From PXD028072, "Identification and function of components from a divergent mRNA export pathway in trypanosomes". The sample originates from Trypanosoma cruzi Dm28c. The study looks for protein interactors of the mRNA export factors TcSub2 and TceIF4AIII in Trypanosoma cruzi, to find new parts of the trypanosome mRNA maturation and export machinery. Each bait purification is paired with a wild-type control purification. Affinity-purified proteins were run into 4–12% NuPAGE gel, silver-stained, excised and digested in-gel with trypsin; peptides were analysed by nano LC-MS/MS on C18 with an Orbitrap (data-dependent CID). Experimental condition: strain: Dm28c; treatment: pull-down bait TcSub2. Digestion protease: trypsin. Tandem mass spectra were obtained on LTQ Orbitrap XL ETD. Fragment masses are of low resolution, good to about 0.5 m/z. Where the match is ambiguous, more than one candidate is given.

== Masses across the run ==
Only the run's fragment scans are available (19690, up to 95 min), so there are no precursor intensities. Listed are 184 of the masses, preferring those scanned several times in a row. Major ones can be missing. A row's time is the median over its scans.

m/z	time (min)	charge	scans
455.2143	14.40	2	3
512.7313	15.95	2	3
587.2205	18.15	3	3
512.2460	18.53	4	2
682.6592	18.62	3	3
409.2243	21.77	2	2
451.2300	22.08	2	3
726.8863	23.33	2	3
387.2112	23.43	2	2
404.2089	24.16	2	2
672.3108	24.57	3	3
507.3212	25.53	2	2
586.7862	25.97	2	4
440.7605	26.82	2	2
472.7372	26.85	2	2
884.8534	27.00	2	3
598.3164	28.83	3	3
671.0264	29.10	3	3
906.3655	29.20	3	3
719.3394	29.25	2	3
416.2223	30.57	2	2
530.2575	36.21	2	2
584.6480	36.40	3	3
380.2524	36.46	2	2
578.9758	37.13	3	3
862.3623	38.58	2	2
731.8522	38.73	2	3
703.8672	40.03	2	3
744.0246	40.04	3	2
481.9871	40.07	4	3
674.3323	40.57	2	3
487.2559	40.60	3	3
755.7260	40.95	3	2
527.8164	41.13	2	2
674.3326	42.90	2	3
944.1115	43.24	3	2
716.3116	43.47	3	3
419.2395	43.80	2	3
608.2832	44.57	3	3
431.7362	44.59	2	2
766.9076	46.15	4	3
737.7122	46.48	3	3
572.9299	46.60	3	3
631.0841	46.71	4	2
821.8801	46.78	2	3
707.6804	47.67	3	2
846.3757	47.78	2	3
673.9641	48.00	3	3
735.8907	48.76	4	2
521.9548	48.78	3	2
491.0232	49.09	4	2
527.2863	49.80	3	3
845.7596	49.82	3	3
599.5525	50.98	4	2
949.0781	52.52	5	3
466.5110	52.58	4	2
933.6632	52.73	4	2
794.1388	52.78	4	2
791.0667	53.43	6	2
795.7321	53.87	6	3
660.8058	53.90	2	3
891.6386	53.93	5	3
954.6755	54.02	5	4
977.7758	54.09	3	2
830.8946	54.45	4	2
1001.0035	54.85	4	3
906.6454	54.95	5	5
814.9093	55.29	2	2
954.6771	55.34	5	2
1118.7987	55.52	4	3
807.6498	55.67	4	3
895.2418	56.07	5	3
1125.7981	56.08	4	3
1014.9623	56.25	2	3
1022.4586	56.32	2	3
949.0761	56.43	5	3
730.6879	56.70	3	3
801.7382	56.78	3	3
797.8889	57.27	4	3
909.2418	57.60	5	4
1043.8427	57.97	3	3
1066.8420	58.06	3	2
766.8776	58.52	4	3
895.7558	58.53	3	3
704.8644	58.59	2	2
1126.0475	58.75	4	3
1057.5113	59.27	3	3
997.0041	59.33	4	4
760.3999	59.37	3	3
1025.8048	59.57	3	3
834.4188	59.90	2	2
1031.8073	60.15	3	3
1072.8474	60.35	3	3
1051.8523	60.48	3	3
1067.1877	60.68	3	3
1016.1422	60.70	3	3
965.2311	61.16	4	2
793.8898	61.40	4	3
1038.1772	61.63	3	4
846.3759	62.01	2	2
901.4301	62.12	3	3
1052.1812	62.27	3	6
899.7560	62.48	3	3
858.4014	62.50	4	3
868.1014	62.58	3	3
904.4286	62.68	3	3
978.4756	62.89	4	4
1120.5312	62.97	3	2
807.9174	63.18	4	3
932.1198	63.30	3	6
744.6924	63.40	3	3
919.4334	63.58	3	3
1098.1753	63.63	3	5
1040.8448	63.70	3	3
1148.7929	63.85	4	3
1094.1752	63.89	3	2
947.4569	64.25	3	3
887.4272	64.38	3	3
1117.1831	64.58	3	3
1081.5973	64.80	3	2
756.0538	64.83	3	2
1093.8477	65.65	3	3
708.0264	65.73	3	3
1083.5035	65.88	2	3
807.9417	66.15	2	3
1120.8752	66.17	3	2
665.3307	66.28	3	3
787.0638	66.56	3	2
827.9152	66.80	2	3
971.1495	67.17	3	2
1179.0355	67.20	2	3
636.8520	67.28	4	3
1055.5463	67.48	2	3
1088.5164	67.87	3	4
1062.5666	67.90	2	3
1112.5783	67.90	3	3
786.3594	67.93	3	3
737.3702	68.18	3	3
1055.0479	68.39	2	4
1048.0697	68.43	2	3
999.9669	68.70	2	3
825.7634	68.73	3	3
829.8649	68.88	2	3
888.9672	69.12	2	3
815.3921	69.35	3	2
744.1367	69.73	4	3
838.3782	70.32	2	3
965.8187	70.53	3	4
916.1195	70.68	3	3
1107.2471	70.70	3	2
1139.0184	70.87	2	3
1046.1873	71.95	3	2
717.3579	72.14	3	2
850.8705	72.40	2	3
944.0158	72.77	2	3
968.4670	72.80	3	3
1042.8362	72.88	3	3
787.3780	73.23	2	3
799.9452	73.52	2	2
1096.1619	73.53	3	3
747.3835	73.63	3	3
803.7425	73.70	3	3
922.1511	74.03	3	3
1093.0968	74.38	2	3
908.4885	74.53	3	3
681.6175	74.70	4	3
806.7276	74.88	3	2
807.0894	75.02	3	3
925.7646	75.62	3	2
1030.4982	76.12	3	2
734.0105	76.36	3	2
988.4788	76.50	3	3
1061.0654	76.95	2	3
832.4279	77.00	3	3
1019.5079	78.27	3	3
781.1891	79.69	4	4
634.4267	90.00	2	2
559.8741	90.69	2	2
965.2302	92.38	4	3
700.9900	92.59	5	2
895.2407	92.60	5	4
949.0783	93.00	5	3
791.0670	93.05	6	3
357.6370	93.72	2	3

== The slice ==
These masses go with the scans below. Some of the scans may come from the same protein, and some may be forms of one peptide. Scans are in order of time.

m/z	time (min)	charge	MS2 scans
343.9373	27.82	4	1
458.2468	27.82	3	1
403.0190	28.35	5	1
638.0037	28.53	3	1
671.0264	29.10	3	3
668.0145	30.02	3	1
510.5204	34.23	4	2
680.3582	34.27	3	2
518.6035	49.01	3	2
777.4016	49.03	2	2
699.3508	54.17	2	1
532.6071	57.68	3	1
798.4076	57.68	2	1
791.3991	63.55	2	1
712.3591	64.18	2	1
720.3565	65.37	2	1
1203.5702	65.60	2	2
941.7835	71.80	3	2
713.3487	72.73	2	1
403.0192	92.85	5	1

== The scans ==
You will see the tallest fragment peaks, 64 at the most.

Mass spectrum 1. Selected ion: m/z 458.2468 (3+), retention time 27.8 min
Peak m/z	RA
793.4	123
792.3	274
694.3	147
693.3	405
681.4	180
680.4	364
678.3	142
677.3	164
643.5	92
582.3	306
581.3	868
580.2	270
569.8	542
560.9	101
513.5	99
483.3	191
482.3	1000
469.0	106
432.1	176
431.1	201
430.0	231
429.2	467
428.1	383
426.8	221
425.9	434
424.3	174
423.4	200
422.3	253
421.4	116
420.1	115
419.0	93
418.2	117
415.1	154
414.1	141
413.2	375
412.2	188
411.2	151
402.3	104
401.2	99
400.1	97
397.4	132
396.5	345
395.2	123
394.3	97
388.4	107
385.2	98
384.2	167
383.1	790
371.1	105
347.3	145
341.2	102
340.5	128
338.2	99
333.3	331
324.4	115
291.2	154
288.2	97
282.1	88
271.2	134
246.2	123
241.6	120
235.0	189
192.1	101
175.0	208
Leading candidate: PHC[+57.0215]QGIVVVHAR
ID confidence: near certain, 99%
Protein: RNA helicase (TCDM_04204, V5B1V6)
Peak assignments:
y4 482.3
y5 581.3
y3 383.1
y10²⁺ 569.8
y8²⁺ 425.9
b6 693.3
y6 680.4
b7²⁺ 396.5
y5 13C 582.3
b7 792.3
b5 580.2
y1 175.0
y4 13C 483.3
b2 235.0
y6 13C 681.4
y3 13C 384.2
b6 13C 694.3
b6²⁺ 347.3
y2 246.2

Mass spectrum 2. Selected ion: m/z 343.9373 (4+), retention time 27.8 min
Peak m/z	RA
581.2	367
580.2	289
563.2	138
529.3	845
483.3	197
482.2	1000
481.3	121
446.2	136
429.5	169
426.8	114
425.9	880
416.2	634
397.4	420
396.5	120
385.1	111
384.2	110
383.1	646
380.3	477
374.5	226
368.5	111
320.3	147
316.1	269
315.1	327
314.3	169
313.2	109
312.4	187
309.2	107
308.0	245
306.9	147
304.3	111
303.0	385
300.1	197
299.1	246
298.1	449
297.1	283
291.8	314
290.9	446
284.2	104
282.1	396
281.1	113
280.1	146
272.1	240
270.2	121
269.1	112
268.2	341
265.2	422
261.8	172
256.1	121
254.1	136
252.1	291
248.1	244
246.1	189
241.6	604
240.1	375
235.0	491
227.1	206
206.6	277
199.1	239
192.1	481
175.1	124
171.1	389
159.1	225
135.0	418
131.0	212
Same neutral mass as scan 1, in a different charge state and at about the same time. The peaks in common include scan 1's b2, b5, y1, y2, y3, y4, y5 and y8²⁺.
Leading candidate: PHC[+57.0215]QGIVVVHAR
ID confidence: near certain, 99%
Protein: RNA helicase (TCDM_04204, V5B1V6)
Peak assignments:
y4 482.2
y8²⁺ 425.9
y3 383.1
b2 235.0
y7²⁺ 397.4
y5 581.2
b5 580.2
y4 13C 483.3
y2 246.1
b8²⁺ 446.2
y1 175.1
y3 13C 384.2

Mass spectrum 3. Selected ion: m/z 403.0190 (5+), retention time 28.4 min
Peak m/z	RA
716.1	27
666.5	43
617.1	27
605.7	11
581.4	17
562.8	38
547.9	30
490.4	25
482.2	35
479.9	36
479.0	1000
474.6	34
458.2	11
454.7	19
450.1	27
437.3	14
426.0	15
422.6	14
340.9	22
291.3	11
Against scan 1, the neutral mass is about 638.34 Da heavier. The peaks in common include that scan's y4. Shifted by that mass, divided by the ion's charge: scan 1's b6²⁺ to 666.5 (b12²⁺ here), b7²⁺ to 716.1 (b13²⁺ here).
Leading candidate: VPEGQKPHC[+57.0215]QGIVVVHAR
ID confidence: very likely, 90%
Protein: RNA helicase (TCDM_04204, V5B1V6)
Peak assignments:
b12²⁺ 666.5
y15³⁺ 562.8
y4 482.2
b13²⁺ 716.1
y6²⁺ 340.9

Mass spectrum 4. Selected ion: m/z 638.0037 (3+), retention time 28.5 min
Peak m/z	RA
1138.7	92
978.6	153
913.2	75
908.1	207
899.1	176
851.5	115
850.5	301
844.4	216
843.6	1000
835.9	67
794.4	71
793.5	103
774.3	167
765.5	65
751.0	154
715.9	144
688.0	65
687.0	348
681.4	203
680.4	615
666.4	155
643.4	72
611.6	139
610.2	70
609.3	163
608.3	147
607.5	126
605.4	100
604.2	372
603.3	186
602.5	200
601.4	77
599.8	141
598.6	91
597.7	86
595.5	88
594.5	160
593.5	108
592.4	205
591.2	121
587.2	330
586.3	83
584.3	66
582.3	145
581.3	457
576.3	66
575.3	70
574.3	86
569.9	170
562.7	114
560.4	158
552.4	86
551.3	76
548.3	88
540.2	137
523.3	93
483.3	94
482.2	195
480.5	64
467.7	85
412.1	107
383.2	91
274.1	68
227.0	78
Relative to scan 2, the neutral mass is about 539.27 Da heavier. The peaks in common include scan 2's y3, y4 and y5. Moved by the same mass, divided by the ion's charge: scan 2's b2 to 774.3 (b7 here), b8²⁺ to 715.9 (b13²⁺ here).
Leading candidate: PEGQKPHC[+57.0215]QGIVVVHAR
ID confidence: near certain, 99%
Protein: RNA helicase (TCDM_04204, V5B1V6)
Peak assignments:
y15²⁺ 843.6
y6 680.4
y5 581.3
y12²⁺ 687.0
y8 850.5
y16²⁺ 908.1
y6 13C 681.4
y4 482.2
y16-H2O²⁺ 899.1
y10²⁺ 569.9
b7 774.3
a6 609.3
b10²⁺ 560.4
b12²⁺ 666.4
y13²⁺ 751.0
y9 978.6
y5 13C 582.3
b13²⁺ 715.9
b5 540.2
y8 13C 851.5
b4 412.1
y7 793.5
y10 1138.7
y3 383.2
b8²⁺ 467.7
b2 227.0
b10-H2O²⁺ 551.3
b14²⁺ 765.5

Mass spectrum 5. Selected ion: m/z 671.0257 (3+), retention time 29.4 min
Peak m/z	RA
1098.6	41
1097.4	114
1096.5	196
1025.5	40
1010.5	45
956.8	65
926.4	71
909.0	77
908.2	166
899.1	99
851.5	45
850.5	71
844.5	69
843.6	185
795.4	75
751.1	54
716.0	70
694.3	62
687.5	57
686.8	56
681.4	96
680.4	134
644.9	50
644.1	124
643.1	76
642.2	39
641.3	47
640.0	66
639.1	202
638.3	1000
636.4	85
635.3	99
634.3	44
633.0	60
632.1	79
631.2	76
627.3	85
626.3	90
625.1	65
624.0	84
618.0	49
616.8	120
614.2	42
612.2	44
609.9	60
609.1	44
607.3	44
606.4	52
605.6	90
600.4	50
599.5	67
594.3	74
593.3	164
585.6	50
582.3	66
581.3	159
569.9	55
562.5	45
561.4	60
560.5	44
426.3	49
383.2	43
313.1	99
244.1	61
Against scan 4, the neutral mass is about 99.07 Da heavier. The peaks in common include scan 4's y6, y8, y10²⁺, y12²⁺, y13²⁺, y15²⁺ and y16²⁺. Moved by the same mass, divided by the ion's charge: scan 4's b10²⁺ to 609.9 (b11²⁺ here), b12²⁺ to 716.0 (b13²⁺ here).
Leading candidate: VPEGQKPHC[+57.0215]QGIVVVHAR
ID confidence: near certain, 99%
Protein: RNA helicase (TCDM_04204, V5B1V6)
Peak assignments:
y11²⁺ or y17³⁺ 638.3
y15²⁺ 843.6
y16²⁺ 908.2
y5 or b10²⁺ 581.3
y6 680.4
y16-H2O²⁺ 899.1
y16³⁺ 605.6
y8 850.5
b13²⁺ 716.0
b11²⁺ 609.9
y12²⁺ 686.8
y10²⁺ 569.9
y13²⁺ 751.1
y8 13C 851.5

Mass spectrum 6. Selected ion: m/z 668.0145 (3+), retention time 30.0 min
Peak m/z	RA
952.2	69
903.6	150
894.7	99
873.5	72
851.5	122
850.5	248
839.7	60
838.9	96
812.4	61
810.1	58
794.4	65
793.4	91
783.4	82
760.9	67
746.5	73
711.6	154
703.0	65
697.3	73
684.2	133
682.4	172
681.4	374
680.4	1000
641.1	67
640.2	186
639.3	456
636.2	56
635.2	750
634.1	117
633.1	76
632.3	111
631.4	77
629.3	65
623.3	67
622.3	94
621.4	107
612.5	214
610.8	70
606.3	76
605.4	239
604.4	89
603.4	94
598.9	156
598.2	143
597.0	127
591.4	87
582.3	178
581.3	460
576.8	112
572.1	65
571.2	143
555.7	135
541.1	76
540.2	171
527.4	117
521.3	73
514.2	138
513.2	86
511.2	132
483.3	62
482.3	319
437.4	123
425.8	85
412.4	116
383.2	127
Against scan 5, this peptide measures about 9.03 Da lighter. Shared peaks include scan 5's y6 and y8. Shifted by that mass, divided by the ion's charge: scan 5's b11²⁺ to 605.4, b13²⁺ to 711.6, y13²⁺ to 746.5, y15²⁺ to 838.9, y16²⁺ to 903.6.
Leading candidate: VPEGQKPHC[+47.9847]QGIVVVHAR
ID confidence: very likely, 85%
Protein: RNA helicase (TCDM_04204, V5B1V6)
Peak assignments:
y6 680.4
y17³⁺ 635.2
y5 581.3
b6 639.3
y6 13C 681.4
y4 482.3
y8 850.5
b11²⁺ 605.4
b6 13C 640.2
y5 13C 582.3
b13²⁺ 711.6
y16²⁺ 903.6
b5 511.2
y3 383.2
b8²⁺ 437.4
y8 13C 851.5
y11²⁺ 634.1
b10²⁺ 576.8
y15²⁺ 838.9
y7 793.4
y8²⁺ 425.8
y13²⁺ 746.5
b8 873.5
y17²⁺ 952.2
b14²⁺ 760.9

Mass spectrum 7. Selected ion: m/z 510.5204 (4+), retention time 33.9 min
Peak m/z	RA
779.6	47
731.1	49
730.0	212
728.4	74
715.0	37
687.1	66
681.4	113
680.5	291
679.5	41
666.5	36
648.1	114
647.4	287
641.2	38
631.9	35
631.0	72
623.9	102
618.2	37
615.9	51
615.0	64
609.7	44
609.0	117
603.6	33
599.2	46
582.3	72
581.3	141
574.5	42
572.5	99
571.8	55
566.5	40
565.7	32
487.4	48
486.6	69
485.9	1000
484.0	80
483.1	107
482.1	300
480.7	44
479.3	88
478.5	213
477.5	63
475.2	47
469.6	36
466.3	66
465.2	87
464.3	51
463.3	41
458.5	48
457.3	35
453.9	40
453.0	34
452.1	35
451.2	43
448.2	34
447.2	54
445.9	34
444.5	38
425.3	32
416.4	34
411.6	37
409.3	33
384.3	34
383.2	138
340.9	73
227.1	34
Relative to scan 6, the neutral mass is about 37.03 Da heavier. Recurring here: that scan's y3, y4 and y5. Shifted by that mass, divided by the ion's charge: scan 6's b11²⁺ to 623.9, b13²⁺ to 730.0.
Leading candidate: [+27.9949]-VPEGQKPHC[+57.0215]QGIVVVHAR
ID confidence: very likely, 90%
Protein: RNA helicase (TCDM_04204, V5B1V6)
Peak assignments:
y4 482.1
y6 or b12²⁺ 680.5
b13²⁺ 730.0
y5 581.3
y3 383.2
y4 13C 483.1
b11²⁺ 623.9
y4-NH3 465.2
y5 13C 582.3
y3 13C 384.3

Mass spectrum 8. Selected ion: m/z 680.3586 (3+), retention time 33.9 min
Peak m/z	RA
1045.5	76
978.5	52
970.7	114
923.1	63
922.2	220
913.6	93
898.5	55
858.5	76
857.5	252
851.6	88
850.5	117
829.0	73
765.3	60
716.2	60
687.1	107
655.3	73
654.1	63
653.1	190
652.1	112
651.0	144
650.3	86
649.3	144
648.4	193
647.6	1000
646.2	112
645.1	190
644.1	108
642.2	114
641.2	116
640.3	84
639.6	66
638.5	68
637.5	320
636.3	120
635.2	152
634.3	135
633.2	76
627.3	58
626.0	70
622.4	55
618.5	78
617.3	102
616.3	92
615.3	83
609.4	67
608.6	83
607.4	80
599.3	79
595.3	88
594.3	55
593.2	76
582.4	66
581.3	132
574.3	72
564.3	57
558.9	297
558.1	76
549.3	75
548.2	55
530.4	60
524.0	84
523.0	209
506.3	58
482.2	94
Compared with scan 5, the neutral mass is about 28.00 Da heavier. The peaks in common include scan 5's y8 and y12²⁺. Shifted by that mass, divided by the ion's charge: scan 5's y15²⁺ to 857.5, y16²⁺ to 922.2.
Leading candidate: VPEGQK[+27.9949]PHC[+57.0215]QGIVVVHAR
ID confidence: very likely, 85%
Protein: RNA helicase (TCDM_04204, V5B1V6)
Peak assignments:
y17³⁺ 647.6
y15²⁺ 857.5
y16²⁺ 922.2
y5 581.3
y8 850.5
y17²⁺ 970.7
y12²⁺ 687.1
y4 482.2
b10²⁺ 595.3
y5 13C 582.4
y5-NH3 564.3
y9 978.5

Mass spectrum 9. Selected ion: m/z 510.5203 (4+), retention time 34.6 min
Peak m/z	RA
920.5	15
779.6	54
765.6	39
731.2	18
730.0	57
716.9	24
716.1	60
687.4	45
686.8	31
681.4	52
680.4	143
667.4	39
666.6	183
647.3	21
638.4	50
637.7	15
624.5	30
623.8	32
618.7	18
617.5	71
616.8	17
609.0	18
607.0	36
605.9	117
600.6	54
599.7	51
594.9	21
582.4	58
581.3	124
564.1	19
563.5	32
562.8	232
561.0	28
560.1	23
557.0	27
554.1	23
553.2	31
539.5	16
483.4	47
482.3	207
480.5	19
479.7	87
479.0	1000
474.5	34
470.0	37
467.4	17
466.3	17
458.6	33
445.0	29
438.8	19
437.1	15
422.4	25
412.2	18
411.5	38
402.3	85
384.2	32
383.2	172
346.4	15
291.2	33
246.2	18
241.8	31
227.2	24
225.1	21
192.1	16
Leading candidate: unidentified

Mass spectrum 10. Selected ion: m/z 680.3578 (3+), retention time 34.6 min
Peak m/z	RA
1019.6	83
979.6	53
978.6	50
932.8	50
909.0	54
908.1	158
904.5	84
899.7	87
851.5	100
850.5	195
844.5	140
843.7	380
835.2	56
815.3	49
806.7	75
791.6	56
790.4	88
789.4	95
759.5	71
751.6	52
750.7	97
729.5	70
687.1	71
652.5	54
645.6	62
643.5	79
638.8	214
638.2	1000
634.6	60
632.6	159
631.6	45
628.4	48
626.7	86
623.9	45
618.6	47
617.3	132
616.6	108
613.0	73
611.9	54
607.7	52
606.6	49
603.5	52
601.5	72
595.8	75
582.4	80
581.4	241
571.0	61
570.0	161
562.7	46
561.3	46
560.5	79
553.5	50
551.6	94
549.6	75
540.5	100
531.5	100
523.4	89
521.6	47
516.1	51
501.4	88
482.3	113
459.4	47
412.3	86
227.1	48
Same neutral mass as scan 7, in a different charge state. The peaks in common include that scan's b11²⁺, y4 and y5.
Leading candidate: [+27.9949]-VPEGQKPHC[+57.0215]QGIVVVHAR
ID confidence: likely, 80%
Protein: RNA helicase (TCDM_04204, V5B1V6), if the peptide is right
Peak assignments:
y15²⁺ 843.7
y5 581.4
y11²⁺ 638.8
y8 850.5
y10²⁺ 570.0
y16²⁺ 908.1
y4 482.3
y8 13C 851.5
b9²⁺ 531.5
y5 13C 582.4
y12²⁺ 687.1
y9 978.6
b11²⁺ 623.9

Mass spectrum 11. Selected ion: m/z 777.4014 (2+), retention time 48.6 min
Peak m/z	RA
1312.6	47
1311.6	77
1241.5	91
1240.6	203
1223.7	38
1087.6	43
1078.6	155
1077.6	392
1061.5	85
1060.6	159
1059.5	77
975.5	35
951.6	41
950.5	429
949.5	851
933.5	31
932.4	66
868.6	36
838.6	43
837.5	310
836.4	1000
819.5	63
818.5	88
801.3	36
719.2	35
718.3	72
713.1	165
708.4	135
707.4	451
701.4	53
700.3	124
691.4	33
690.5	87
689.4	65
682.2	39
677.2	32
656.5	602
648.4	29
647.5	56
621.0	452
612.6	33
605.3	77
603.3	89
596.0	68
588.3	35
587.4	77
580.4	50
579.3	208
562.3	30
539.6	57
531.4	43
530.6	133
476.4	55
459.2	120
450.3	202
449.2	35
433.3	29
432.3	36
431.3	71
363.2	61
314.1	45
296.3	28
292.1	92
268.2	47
Leading candidate: ELAYQIEQEFKR
ID confidence: near certain, 99%
Protein: RNA helicase (TCDM_04204, V5B1V6)
Peak assignments:
y6 836.4
y7 949.5
y10²⁺ 656.5
y9²⁺ 621.0
y5 707.4
y7 13C 950.5
y8 1077.6
y6 13C 837.5
y4 579.3
y9 1240.6
y3 450.3
y11²⁺ 713.1
y8-NH3 1060.6
y8 13C 1078.6
y5 13C 708.4
b6-H2O 700.3
b4-H2O 459.2
y9 13C 1241.5
y8-NH3 13C 1061.5
b5-H2O 587.4
b5 605.3
y10 1311.6
y8-H2O 1059.5
b6 718.3
y7-NH3 932.4
y5-H2O 689.4
y4 13C 580.4
y10 13C 1312.6
b3 314.1
b9-NH3 1087.6
b6 13C 719.2
a4 449.2
b8 975.5
y7-NH3 13C 933.5
y4-NH3 562.3
b3-H2O 296.3

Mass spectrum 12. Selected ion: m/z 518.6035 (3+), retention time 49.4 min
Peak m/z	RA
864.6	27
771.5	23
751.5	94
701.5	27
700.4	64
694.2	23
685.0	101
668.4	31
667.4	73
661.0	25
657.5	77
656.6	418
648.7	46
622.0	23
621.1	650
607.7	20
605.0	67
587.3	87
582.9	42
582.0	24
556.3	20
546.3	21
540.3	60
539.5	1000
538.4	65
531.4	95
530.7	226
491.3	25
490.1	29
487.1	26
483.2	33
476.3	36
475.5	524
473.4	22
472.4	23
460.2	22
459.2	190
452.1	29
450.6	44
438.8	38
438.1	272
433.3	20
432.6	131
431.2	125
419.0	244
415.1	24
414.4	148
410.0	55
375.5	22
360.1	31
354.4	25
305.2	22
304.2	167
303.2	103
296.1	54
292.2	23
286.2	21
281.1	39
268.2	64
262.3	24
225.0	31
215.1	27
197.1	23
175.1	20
Leading candidate: ELAYQIEQEFKR
ID confidence: near certain, 99%
Protein: RNA helicase (TCDM_04204, V5B1V6)
Peak assignments:
y8²⁺ 539.5
y9²⁺ 621.1
y7²⁺ 475.5
y10²⁺ 656.6
y10³⁺ 438.1
y6²⁺ 419.0
y8-H2O²⁺ or y8-NH3²⁺ 530.7
b4-H2O 459.2
y9³⁺ 414.4
y2 303.2
b5-H2O 587.3
b4-H2O 13C 460.2
y1 175.1

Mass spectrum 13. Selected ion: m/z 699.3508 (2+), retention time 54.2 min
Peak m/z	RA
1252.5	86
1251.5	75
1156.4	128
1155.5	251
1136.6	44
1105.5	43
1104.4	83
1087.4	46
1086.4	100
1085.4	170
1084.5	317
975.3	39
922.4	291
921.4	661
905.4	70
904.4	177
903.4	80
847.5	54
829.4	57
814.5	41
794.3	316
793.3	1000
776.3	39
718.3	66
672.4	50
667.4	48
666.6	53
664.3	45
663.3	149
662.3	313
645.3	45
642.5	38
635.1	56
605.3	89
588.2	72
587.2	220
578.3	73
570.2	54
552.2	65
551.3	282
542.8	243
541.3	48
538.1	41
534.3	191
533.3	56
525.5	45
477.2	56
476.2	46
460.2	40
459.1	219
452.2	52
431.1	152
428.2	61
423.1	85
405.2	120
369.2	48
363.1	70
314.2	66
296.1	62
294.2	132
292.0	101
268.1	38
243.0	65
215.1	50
Compared with scan 11, this peptide measures about 156.10 Da lighter. Shared peaks include that scan's b3, b5, b6 and b8. Moved by the same mass: that scan's y3 to 294.2 (y2 here), y4 to 423.1 (y3 here), y5 to 551.3 (y4 here), y7 to 793.3 (y6 here), y8 to 921.4 (y7 here).
Leading candidate: ELAYQIEQEFK
ID confidence: near certain, 99%
Protein: RNA helicase (TCDM_04204, V5B1V6)
Peak assignments:
y6 793.3
y7 921.4
y8 1084.5
y6 13C 794.3
y7 13C 922.4
y4 551.3
y9 1155.5
y8²⁺ 542.8
b5-H2O 587.2
b4-H2O 459.1
y7-NH3 904.4
y8 13C 1085.4
y2 294.2
y9 13C 1156.4
y3-H2O 405.2
b5 605.3
y3 423.1
b9 1104.4
y7-H2O 903.4
y9²⁺ 578.3
y7-NH3 13C 905.4
b6 718.3
b3 314.2
b2 243.0
y4 13C 552.2
b3-H2O 296.1
b7-H2O 829.4
y4-H2O 533.3
b4 477.2
b7 847.5
a2 215.1
b9 13C 1105.5
y6-NH3 776.3
b8 975.3

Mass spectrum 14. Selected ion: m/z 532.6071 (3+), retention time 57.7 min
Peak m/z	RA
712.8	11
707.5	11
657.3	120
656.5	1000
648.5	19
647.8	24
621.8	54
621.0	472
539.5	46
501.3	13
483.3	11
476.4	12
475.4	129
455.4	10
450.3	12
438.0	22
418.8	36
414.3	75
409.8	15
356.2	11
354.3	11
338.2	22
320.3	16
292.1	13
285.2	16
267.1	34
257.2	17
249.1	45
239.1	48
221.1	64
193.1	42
Compared with scan 12, this peptide measures about 42.01 Da heavier. Recurring here: scan 12's y6²⁺, y7²⁺, y8²⁺, y9²⁺, y10²⁺ and y10³⁺.
Leading candidate: [+42.0106]-ELAYQIEQEFKR
ID confidence: very likely, 85%
Protein: RNA helicase (TCDM_04204, V5B1V6)
Peak assignments:
y10²⁺ 656.5
y9²⁺ 621.0
y7²⁺ 475.4
y8²⁺ 539.5
y6²⁺ 418.8
b2-H2O 267.1
b3-H2O 338.2
y10³⁺ 438.0

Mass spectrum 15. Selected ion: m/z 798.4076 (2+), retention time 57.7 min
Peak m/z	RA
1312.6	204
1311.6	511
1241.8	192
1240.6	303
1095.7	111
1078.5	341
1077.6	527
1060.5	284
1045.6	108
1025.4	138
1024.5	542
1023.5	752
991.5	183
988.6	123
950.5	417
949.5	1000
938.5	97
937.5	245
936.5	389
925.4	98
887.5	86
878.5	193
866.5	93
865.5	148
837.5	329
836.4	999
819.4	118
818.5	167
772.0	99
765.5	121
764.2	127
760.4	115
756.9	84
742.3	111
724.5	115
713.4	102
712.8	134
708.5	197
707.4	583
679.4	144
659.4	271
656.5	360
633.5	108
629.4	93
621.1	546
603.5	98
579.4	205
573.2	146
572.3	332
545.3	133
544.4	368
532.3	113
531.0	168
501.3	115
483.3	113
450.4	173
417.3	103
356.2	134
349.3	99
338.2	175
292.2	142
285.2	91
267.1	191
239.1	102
Relative to scan 11, the neutral mass is about 42.01 Da heavier. Recurring here: scan 11's y5, y6, y7, y8, y9, y9²⁺, y10 and y10²⁺. Shifted by that mass: scan 11's b3 to 356.2, b6 to 760.4.
Leading candidate: [+42.0106]-ELAYQIEQEFKR
ID confidence: toss-up, 60%
Protein: RNA helicase (TCDM_04204, V5B1V6), if the peptide is right
Peak assignments:
y7 949.5
y6 836.4
y5 707.4
y9²⁺ 621.1
y8 1077.6
y10 1311.6
y7 13C 950.5
y10²⁺ 656.5
y8 13C 1078.5
y6 13C 837.5
y9 1240.6
y8-NH3 1060.5
y4 579.4
y10 13C 1312.6
y5 13C 708.5
y9 13C 1241.8
b2-H2O 267.1
b3-H2O 338.2
y3 450.4
y6-H2O 818.5
b3 356.2
b4-H2O 501.3
b6 760.4
b6-H2O 742.3
b5-H2O 629.4
b2 or y2-H2O 285.2

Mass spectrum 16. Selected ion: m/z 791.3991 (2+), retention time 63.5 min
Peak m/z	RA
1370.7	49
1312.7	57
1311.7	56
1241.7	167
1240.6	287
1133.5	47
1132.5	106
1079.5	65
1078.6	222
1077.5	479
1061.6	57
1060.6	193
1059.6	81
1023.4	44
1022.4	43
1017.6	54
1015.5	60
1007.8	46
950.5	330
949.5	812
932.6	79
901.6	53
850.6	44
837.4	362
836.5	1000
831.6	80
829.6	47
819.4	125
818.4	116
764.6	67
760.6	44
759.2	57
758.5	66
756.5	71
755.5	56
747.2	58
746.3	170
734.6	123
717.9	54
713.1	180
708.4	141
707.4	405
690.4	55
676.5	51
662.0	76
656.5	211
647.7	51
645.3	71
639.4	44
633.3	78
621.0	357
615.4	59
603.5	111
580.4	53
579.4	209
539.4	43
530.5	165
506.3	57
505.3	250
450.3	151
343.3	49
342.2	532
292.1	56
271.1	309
Compared with scan 12, this peptide measures about 27.99 Da heavier. Shared peaks include scan 12's y8²⁺, y9²⁺ and y10²⁺.
Leading candidate: [+27.9949]-ELAYQIEQEFKR
ID confidence: very likely, 90%
Protein: RNA helicase (TCDM_04204, V5B1V6)
Peak assignments:
y6 836.5
y7 949.5
b3 342.2
y8 1077.5
y5 707.4
y6 13C 837.4
y9²⁺ 621.0
y7 13C 950.5
b2 271.1
y9 1240.6
b4 505.3
y8 13C 1078.6
y10²⁺ 656.5
y4 579.4
y8-NH3 1060.6
y11²⁺ 713.1
b6 746.3
y9 13C 1241.7
y8-H2O²⁺ 530.5
y3 450.3
y5 13C 708.4
y6-NH3 819.4
y6-H2O 818.4
b9 1132.5
y8-H2O 1059.6
b5 633.3
b5-H2O 615.4
b6 13C 747.2
b4 13C 506.3
y8-NH3 13C 1061.6
y10 13C 1312.7
y10 1311.7
y5-NH3 690.4
y4 13C 580.4
b9 13C 1133.5
y8²⁺ 539.4

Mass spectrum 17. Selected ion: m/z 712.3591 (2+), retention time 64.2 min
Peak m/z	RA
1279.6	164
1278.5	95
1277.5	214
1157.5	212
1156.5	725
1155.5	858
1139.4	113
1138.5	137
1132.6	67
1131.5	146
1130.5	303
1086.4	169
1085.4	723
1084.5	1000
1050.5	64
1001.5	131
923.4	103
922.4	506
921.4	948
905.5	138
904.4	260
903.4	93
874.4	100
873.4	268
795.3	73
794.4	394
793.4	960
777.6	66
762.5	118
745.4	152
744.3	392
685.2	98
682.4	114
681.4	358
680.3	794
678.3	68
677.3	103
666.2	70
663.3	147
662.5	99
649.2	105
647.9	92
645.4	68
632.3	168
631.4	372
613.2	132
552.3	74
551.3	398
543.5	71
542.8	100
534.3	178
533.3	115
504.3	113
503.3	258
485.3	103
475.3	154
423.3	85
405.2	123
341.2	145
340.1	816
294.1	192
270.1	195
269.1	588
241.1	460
Relative to scan 13, this peptide measures about 26.02 Da heavier. Recurring here: scan 13's y2, y3, y4, y6, y7, y8, y8²⁺ and y9. Moved by the same mass: that scan's b2 to 269.1, b3 to 340.1, b4 to 503.3, b5 to 631.4, b6 to 744.3.
Leading candidate: [+26.0157]-ELAYQIEQEFK
ID confidence: very likely, 90%
Protein: RNA helicase (TCDM_04204, V5B1V6)
Peak assignments:
y8 1084.5
y6 793.4
y7 921.4
y9 1155.5
b3 340.1
y5 680.3
y9 13C 1156.5
y8 13C 1085.4
b2 269.1
y7 13C 922.4
a2 241.1
y4 551.3
y6 13C 794.4
b6 744.3
b5 631.4
y5 13C 681.4
b9 1130.5
b7 873.4
y7-NH3 904.4
b4 503.3
b10 1277.5
y2 294.1
b5 13C 632.3
a4 475.3
b6 13C 745.4
b9 13C 1131.5
y7-NH3 13C 905.5
y9-NH3 1138.5
b5-H2O 613.2
b8 1001.5
y3-H2O 405.2
y4-H2O 533.3
b4 13C 504.3
y9-NH3 13C 1139.4
b4-H2O 485.3
y8²⁺ 542.8
b7 13C 874.4
b10 13C 1278.5
y7-H2O 903.4
y3 423.3
y4 13C 552.3

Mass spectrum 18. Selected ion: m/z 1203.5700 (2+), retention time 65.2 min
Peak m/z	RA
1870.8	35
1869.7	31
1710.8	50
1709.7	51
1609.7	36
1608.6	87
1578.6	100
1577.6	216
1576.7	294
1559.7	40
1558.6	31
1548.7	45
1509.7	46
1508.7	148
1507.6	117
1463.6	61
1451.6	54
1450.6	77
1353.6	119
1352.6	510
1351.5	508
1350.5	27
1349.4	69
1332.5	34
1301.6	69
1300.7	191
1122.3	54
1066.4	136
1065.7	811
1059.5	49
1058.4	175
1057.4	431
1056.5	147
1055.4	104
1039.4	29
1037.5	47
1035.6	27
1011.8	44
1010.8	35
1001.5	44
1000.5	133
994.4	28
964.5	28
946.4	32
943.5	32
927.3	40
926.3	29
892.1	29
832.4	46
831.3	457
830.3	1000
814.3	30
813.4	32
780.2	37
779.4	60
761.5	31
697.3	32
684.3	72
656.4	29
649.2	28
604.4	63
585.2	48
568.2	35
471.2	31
Leading candidate: YLPYC[+57.0215]TTGVFFGGIPEDENVK
ID confidence: near certain, 99%
Protein: RNA helicase (TCDM_04204, V5B1V6)
Peak assignments:
y7 830.3
y19²⁺ 1065.7
y12 13C 1352.6
y12 1351.5
y7 13C 831.3
y10 1057.4
b14 1576.7
b14 13C 1577.6
y10 13C 1058.4
y19-H2O²⁺ 1056.5
y9 1000.5
y14 1507.6
b9 1055.4
y15 1608.6
y13 1450.6
b11 1349.4
b13 1463.6
y13 13C 1451.6
y16 1709.7
y16 13C 1710.8
b9-H2O 1037.5
a14 1548.7
y9 13C 1001.5
y15 13C 1609.7
y17 13C 1870.8
b11-NH3 1332.5
b5 697.3
y8 943.5
y4-H2O 471.2
y17 1869.7
b14-H2O 1558.6
y10-H2O 1039.4
b11 13C 1350.5

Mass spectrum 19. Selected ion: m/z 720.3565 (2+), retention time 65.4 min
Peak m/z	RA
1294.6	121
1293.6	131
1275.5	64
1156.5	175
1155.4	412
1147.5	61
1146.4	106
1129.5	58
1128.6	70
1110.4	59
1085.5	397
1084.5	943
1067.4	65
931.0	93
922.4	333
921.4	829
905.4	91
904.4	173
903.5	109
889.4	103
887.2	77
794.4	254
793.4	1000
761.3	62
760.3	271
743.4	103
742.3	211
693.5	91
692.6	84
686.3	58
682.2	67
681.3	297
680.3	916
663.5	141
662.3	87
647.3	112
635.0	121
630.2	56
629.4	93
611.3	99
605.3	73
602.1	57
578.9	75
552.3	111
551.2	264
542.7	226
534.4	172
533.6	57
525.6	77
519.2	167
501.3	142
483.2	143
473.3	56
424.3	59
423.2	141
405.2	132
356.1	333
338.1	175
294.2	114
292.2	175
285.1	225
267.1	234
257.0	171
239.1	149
Against scan 13, the neutral mass is about 42.01 Da heavier. The peaks in common include scan 13's y2, y3, y4, y6, y7, y8, y8²⁺ and y9. Moved by the same mass: scan 13's b2 to 285.1, b3 to 356.1, b4 to 519.2, b5 to 647.3, b6 to 760.3.
Leading candidate: [+42.0106]-ELAYQIEQEFK
ID confidence: likely, 70%
Protein: RNA helicase (TCDM_04204, V5B1V6), if the peptide is right
Peak assignments:
y6 793.4
y8 1084.5
y5 680.3
y7 921.4
y9 1155.4
y8 13C 1085.5
b3 356.1
y7 13C 922.4
y5 13C 681.3
b6 760.3
y4 551.2
y6 13C 794.4
b2-H2O 267.1
y8²⁺ 542.7
b2 285.1
b6-H2O 742.3
y9 13C 1156.5
b3-H2O 338.1
y7-NH3 904.4
a2 257.0
b4 519.2
b4-H2O 501.3
y3 423.2
y3-H2O 405.2
b10 1293.6
b10 13C 1294.6
y10²⁺ 635.0
y2 294.2
b5 647.3
y4 13C 552.3
b9 1146.4
b6-H2O 13C 743.4
b7 889.4
y7-NH3 13C 905.4
b9-H2O 1128.6
y8-NH3 1067.4
b10-H2O 1275.5
b6 13C 761.3
b9 13C 1147.5

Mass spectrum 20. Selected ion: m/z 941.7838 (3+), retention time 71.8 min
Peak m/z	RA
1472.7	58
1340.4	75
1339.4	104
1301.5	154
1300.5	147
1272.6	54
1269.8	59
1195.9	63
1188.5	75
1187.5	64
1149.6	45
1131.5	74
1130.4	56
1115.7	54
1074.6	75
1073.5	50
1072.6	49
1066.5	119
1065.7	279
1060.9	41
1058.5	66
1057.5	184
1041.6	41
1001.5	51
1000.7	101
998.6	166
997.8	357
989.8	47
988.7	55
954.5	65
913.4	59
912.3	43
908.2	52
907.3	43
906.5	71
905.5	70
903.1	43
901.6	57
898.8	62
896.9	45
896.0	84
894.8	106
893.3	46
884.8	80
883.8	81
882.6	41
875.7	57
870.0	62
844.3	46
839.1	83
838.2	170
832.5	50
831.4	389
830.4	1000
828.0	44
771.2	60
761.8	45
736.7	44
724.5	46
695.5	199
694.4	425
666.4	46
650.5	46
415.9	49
Leading candidate: [+27.9949]-FNKYLPYC[+57.0215]TTGVFFGGIPEDENVK
ID confidence: long shot, 35%
Protein: RNA helicase (TCDM_04204, V5B1V6), if the peptide is right
Peak assignments:
y7 830.4
b5 694.4
y7 13C 831.4
b17²⁺ 997.8
y19²⁺ 1065.7
b5 13C 695.5
y10 1057.5
b23²⁺ 1339.4
y9 1000.7
b14²⁺ or y23³⁺ 883.8
y10 13C 1058.5
b7 954.5
b12 1472.7
y9 13C 1001.5

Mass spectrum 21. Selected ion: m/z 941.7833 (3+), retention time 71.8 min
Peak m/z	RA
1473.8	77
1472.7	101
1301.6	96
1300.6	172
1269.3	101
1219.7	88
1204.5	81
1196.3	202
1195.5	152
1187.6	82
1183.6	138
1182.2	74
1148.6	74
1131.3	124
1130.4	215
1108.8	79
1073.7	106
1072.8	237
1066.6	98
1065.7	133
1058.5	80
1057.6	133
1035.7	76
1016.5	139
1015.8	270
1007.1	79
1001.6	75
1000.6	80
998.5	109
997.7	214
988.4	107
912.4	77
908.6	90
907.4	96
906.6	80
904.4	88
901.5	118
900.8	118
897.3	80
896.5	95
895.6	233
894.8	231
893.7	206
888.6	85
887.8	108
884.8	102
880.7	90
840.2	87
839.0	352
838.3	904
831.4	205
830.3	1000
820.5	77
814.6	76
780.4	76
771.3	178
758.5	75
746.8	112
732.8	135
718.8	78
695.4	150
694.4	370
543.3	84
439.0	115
Leading candidate: [+27.9949]-FNKYLPYC[+57.0215]TTGVFFGGIPEDENVK
ID confidence: toss-up, 40%
Protein: RNA helicase (TCDM_04204, V5B1V6), if the peptide is right
Peak assignments:
y7 830.3
b5 694.4
b17²⁺ 997.7
y7 13C 831.4
b5 13C 695.4
y19²⁺ 1065.7
y10 1057.6
b12 1472.7
y11-NH3 or a9 1187.6
y11 1204.5
y10 13C 1058.5
y9 1000.6
b15²⁺ 912.4
b12 13C 1473.8

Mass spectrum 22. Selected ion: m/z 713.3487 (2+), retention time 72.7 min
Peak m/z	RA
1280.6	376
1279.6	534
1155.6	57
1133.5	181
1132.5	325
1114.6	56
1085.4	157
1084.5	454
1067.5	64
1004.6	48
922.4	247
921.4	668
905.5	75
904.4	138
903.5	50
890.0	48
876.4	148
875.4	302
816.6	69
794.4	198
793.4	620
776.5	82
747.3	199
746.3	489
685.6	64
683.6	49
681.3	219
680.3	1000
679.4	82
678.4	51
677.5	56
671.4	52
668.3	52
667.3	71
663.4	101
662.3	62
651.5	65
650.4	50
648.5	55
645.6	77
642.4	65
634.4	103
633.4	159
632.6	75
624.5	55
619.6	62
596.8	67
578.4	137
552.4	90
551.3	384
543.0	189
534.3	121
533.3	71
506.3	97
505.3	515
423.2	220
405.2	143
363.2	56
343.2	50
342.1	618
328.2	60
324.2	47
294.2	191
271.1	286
Compared with scan 13, the neutral mass is about 28.00 Da heavier. Recurring here: scan 13's y3, y4, y6, y7, y8, y8²⁺, y9 and y9²⁺. Shifted by that mass: that scan's b2 to 271.1, b3 to 342.1, b4 to 505.3, b5 to 633.4, b6 to 746.3.
Leading candidate: [+27.9949]-ELAYQIEQEFK
ID confidence: very likely, 90%
Protein: RNA helicase (TCDM_04204, V5B1V6)
Peak assignments:
y5 680.3
y7 921.4
y6 793.4
b3 342.1
b10 1279.6
b4 505.3
b6 746.3
y8 1084.5
y4 551.3
b10 13C 1280.6
b9 1132.5
b7 875.4
b2 271.1
y7 13C 922.4
y3 423.2
y5 13C 681.3
b6 13C 747.3
y6 13C 794.4
y2 294.2
y8²⁺ 543.0
b9 13C 1133.5
b5 633.4
y8 13C 1085.4
b7 13C 876.4
y3-H2O 405.2
y7-NH3 904.4
y9²⁺ 578.4
y5-NH3 663.4
b4 13C 506.3
y4 13C 552.4
y7-NH3 13C 905.5
y4-H2O 533.3
y8-NH3 1067.5
y5-H2O 662.3
y9 1155.6
b9-H2O 1114.6
y7-H2O 903.5
b3-H2O 324.2

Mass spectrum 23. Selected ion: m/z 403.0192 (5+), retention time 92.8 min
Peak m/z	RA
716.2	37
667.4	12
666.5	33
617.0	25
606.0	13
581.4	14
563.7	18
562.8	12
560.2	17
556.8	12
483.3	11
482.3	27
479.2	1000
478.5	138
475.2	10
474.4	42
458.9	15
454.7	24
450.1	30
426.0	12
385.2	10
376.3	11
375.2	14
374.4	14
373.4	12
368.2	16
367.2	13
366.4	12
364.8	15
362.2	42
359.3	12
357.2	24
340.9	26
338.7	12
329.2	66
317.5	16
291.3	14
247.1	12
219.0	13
The same precursor as scan 3, but 64 min later. The peaks in common include scan 3's b12²⁺, b13²⁺, y4 and y6²⁺.
Leading candidate: VPEGQKPHC[+57.0215]QGIVVVHAR
ID confidence: very likely, 90%
Protein: RNA helicase (TCDM_04204, V5B1V6)
Peak assignments:
b13²⁺ 716.2
b12²⁺ 666.5
y4 482.3
y6²⁺ 340.9
y4 13C 483.3

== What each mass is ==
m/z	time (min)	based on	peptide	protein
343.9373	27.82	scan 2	PHC[+57.0215]QGIVVVHAR	RNA helicase (V5B1V6)
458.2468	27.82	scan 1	PHC[+57.0215]QGIVVVHAR	RNA helicase (V5B1V6)
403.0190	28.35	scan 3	VPEGQKPHC[+57.0215]QGIVVVHAR	RNA helicase (V5B1V6)
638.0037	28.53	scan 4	PEGQKPHC[+57.0215]QGIVVVHAR	RNA helicase (V5B1V6)
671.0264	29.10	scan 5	VPEGQKPHC[+57.0215]QGIVVVHAR	RNA helicase (V5B1V6)
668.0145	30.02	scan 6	VPEGQKPHC[+47.9847]QGIVVVHAR	RNA helicase (V5B1V6)
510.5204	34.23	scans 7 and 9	[+27.9949]-VPEGQKPHC[+57.0215]QGIVVVHAR	RNA helicase (V5B1V6)
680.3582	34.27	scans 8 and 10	VPEGQK[+27.9949]PHC[+57.0215]QGIVVVHAR	RNA helicase (V5B1V6)
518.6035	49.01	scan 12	ELAYQIEQEFKR	RNA helicase (V5B1V6)
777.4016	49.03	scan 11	ELAYQIEQEFKR	RNA helicase (V5B1V6)
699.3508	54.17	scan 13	ELAYQIEQEFK	RNA helicase (V5B1V6)
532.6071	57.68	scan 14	[+42.0106]-ELAYQIEQEFKR	RNA helicase (V5B1V6)
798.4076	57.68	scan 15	[+42.0106]-ELAYQIEQEFKR (uncertain)	RNA helicase (V5B1V6), if the peptide is right
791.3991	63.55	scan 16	[+27.9949]-ELAYQIEQEFKR	RNA helicase (V5B1V6)
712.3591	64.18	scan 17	[+26.0157]-ELAYQIEQEFK	RNA helicase (V5B1V6)
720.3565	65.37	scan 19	[+42.0106]-ELAYQIEQEFK (uncertain)	RNA helicase (V5B1V6), if the peptide is right
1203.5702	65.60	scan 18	YLPYC[+57.0215]TTGVFFGGIPEDENVK	RNA helicase (V5B1V6)
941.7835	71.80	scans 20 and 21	[+27.9949]-FNKYLPYC[+57.0215]TTGVFFGGIPEDENVK (only a guess)	RNA helicase (V5B1V6), if the peptide is right
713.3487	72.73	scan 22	[+27.9949]-ELAYQIEQEFK	RNA helicase (V5B1V6)
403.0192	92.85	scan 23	VPEGQKPHC[+57.0215]QGIVVVHAR	RNA helicase (V5B1V6)

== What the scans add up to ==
- Scans 1, 2, 3, 4, 5, 6, 7, 8, 11, 12, 13, 14, 16, 17, 18, 22 and 23: 6 peptides of RNA helicase (TCDM_04204, V5B1V6). These scans cover residues 102-131 and 135-155 of its 436 residues. Scans 10, 15, 19, 20 and 21 may belong here too.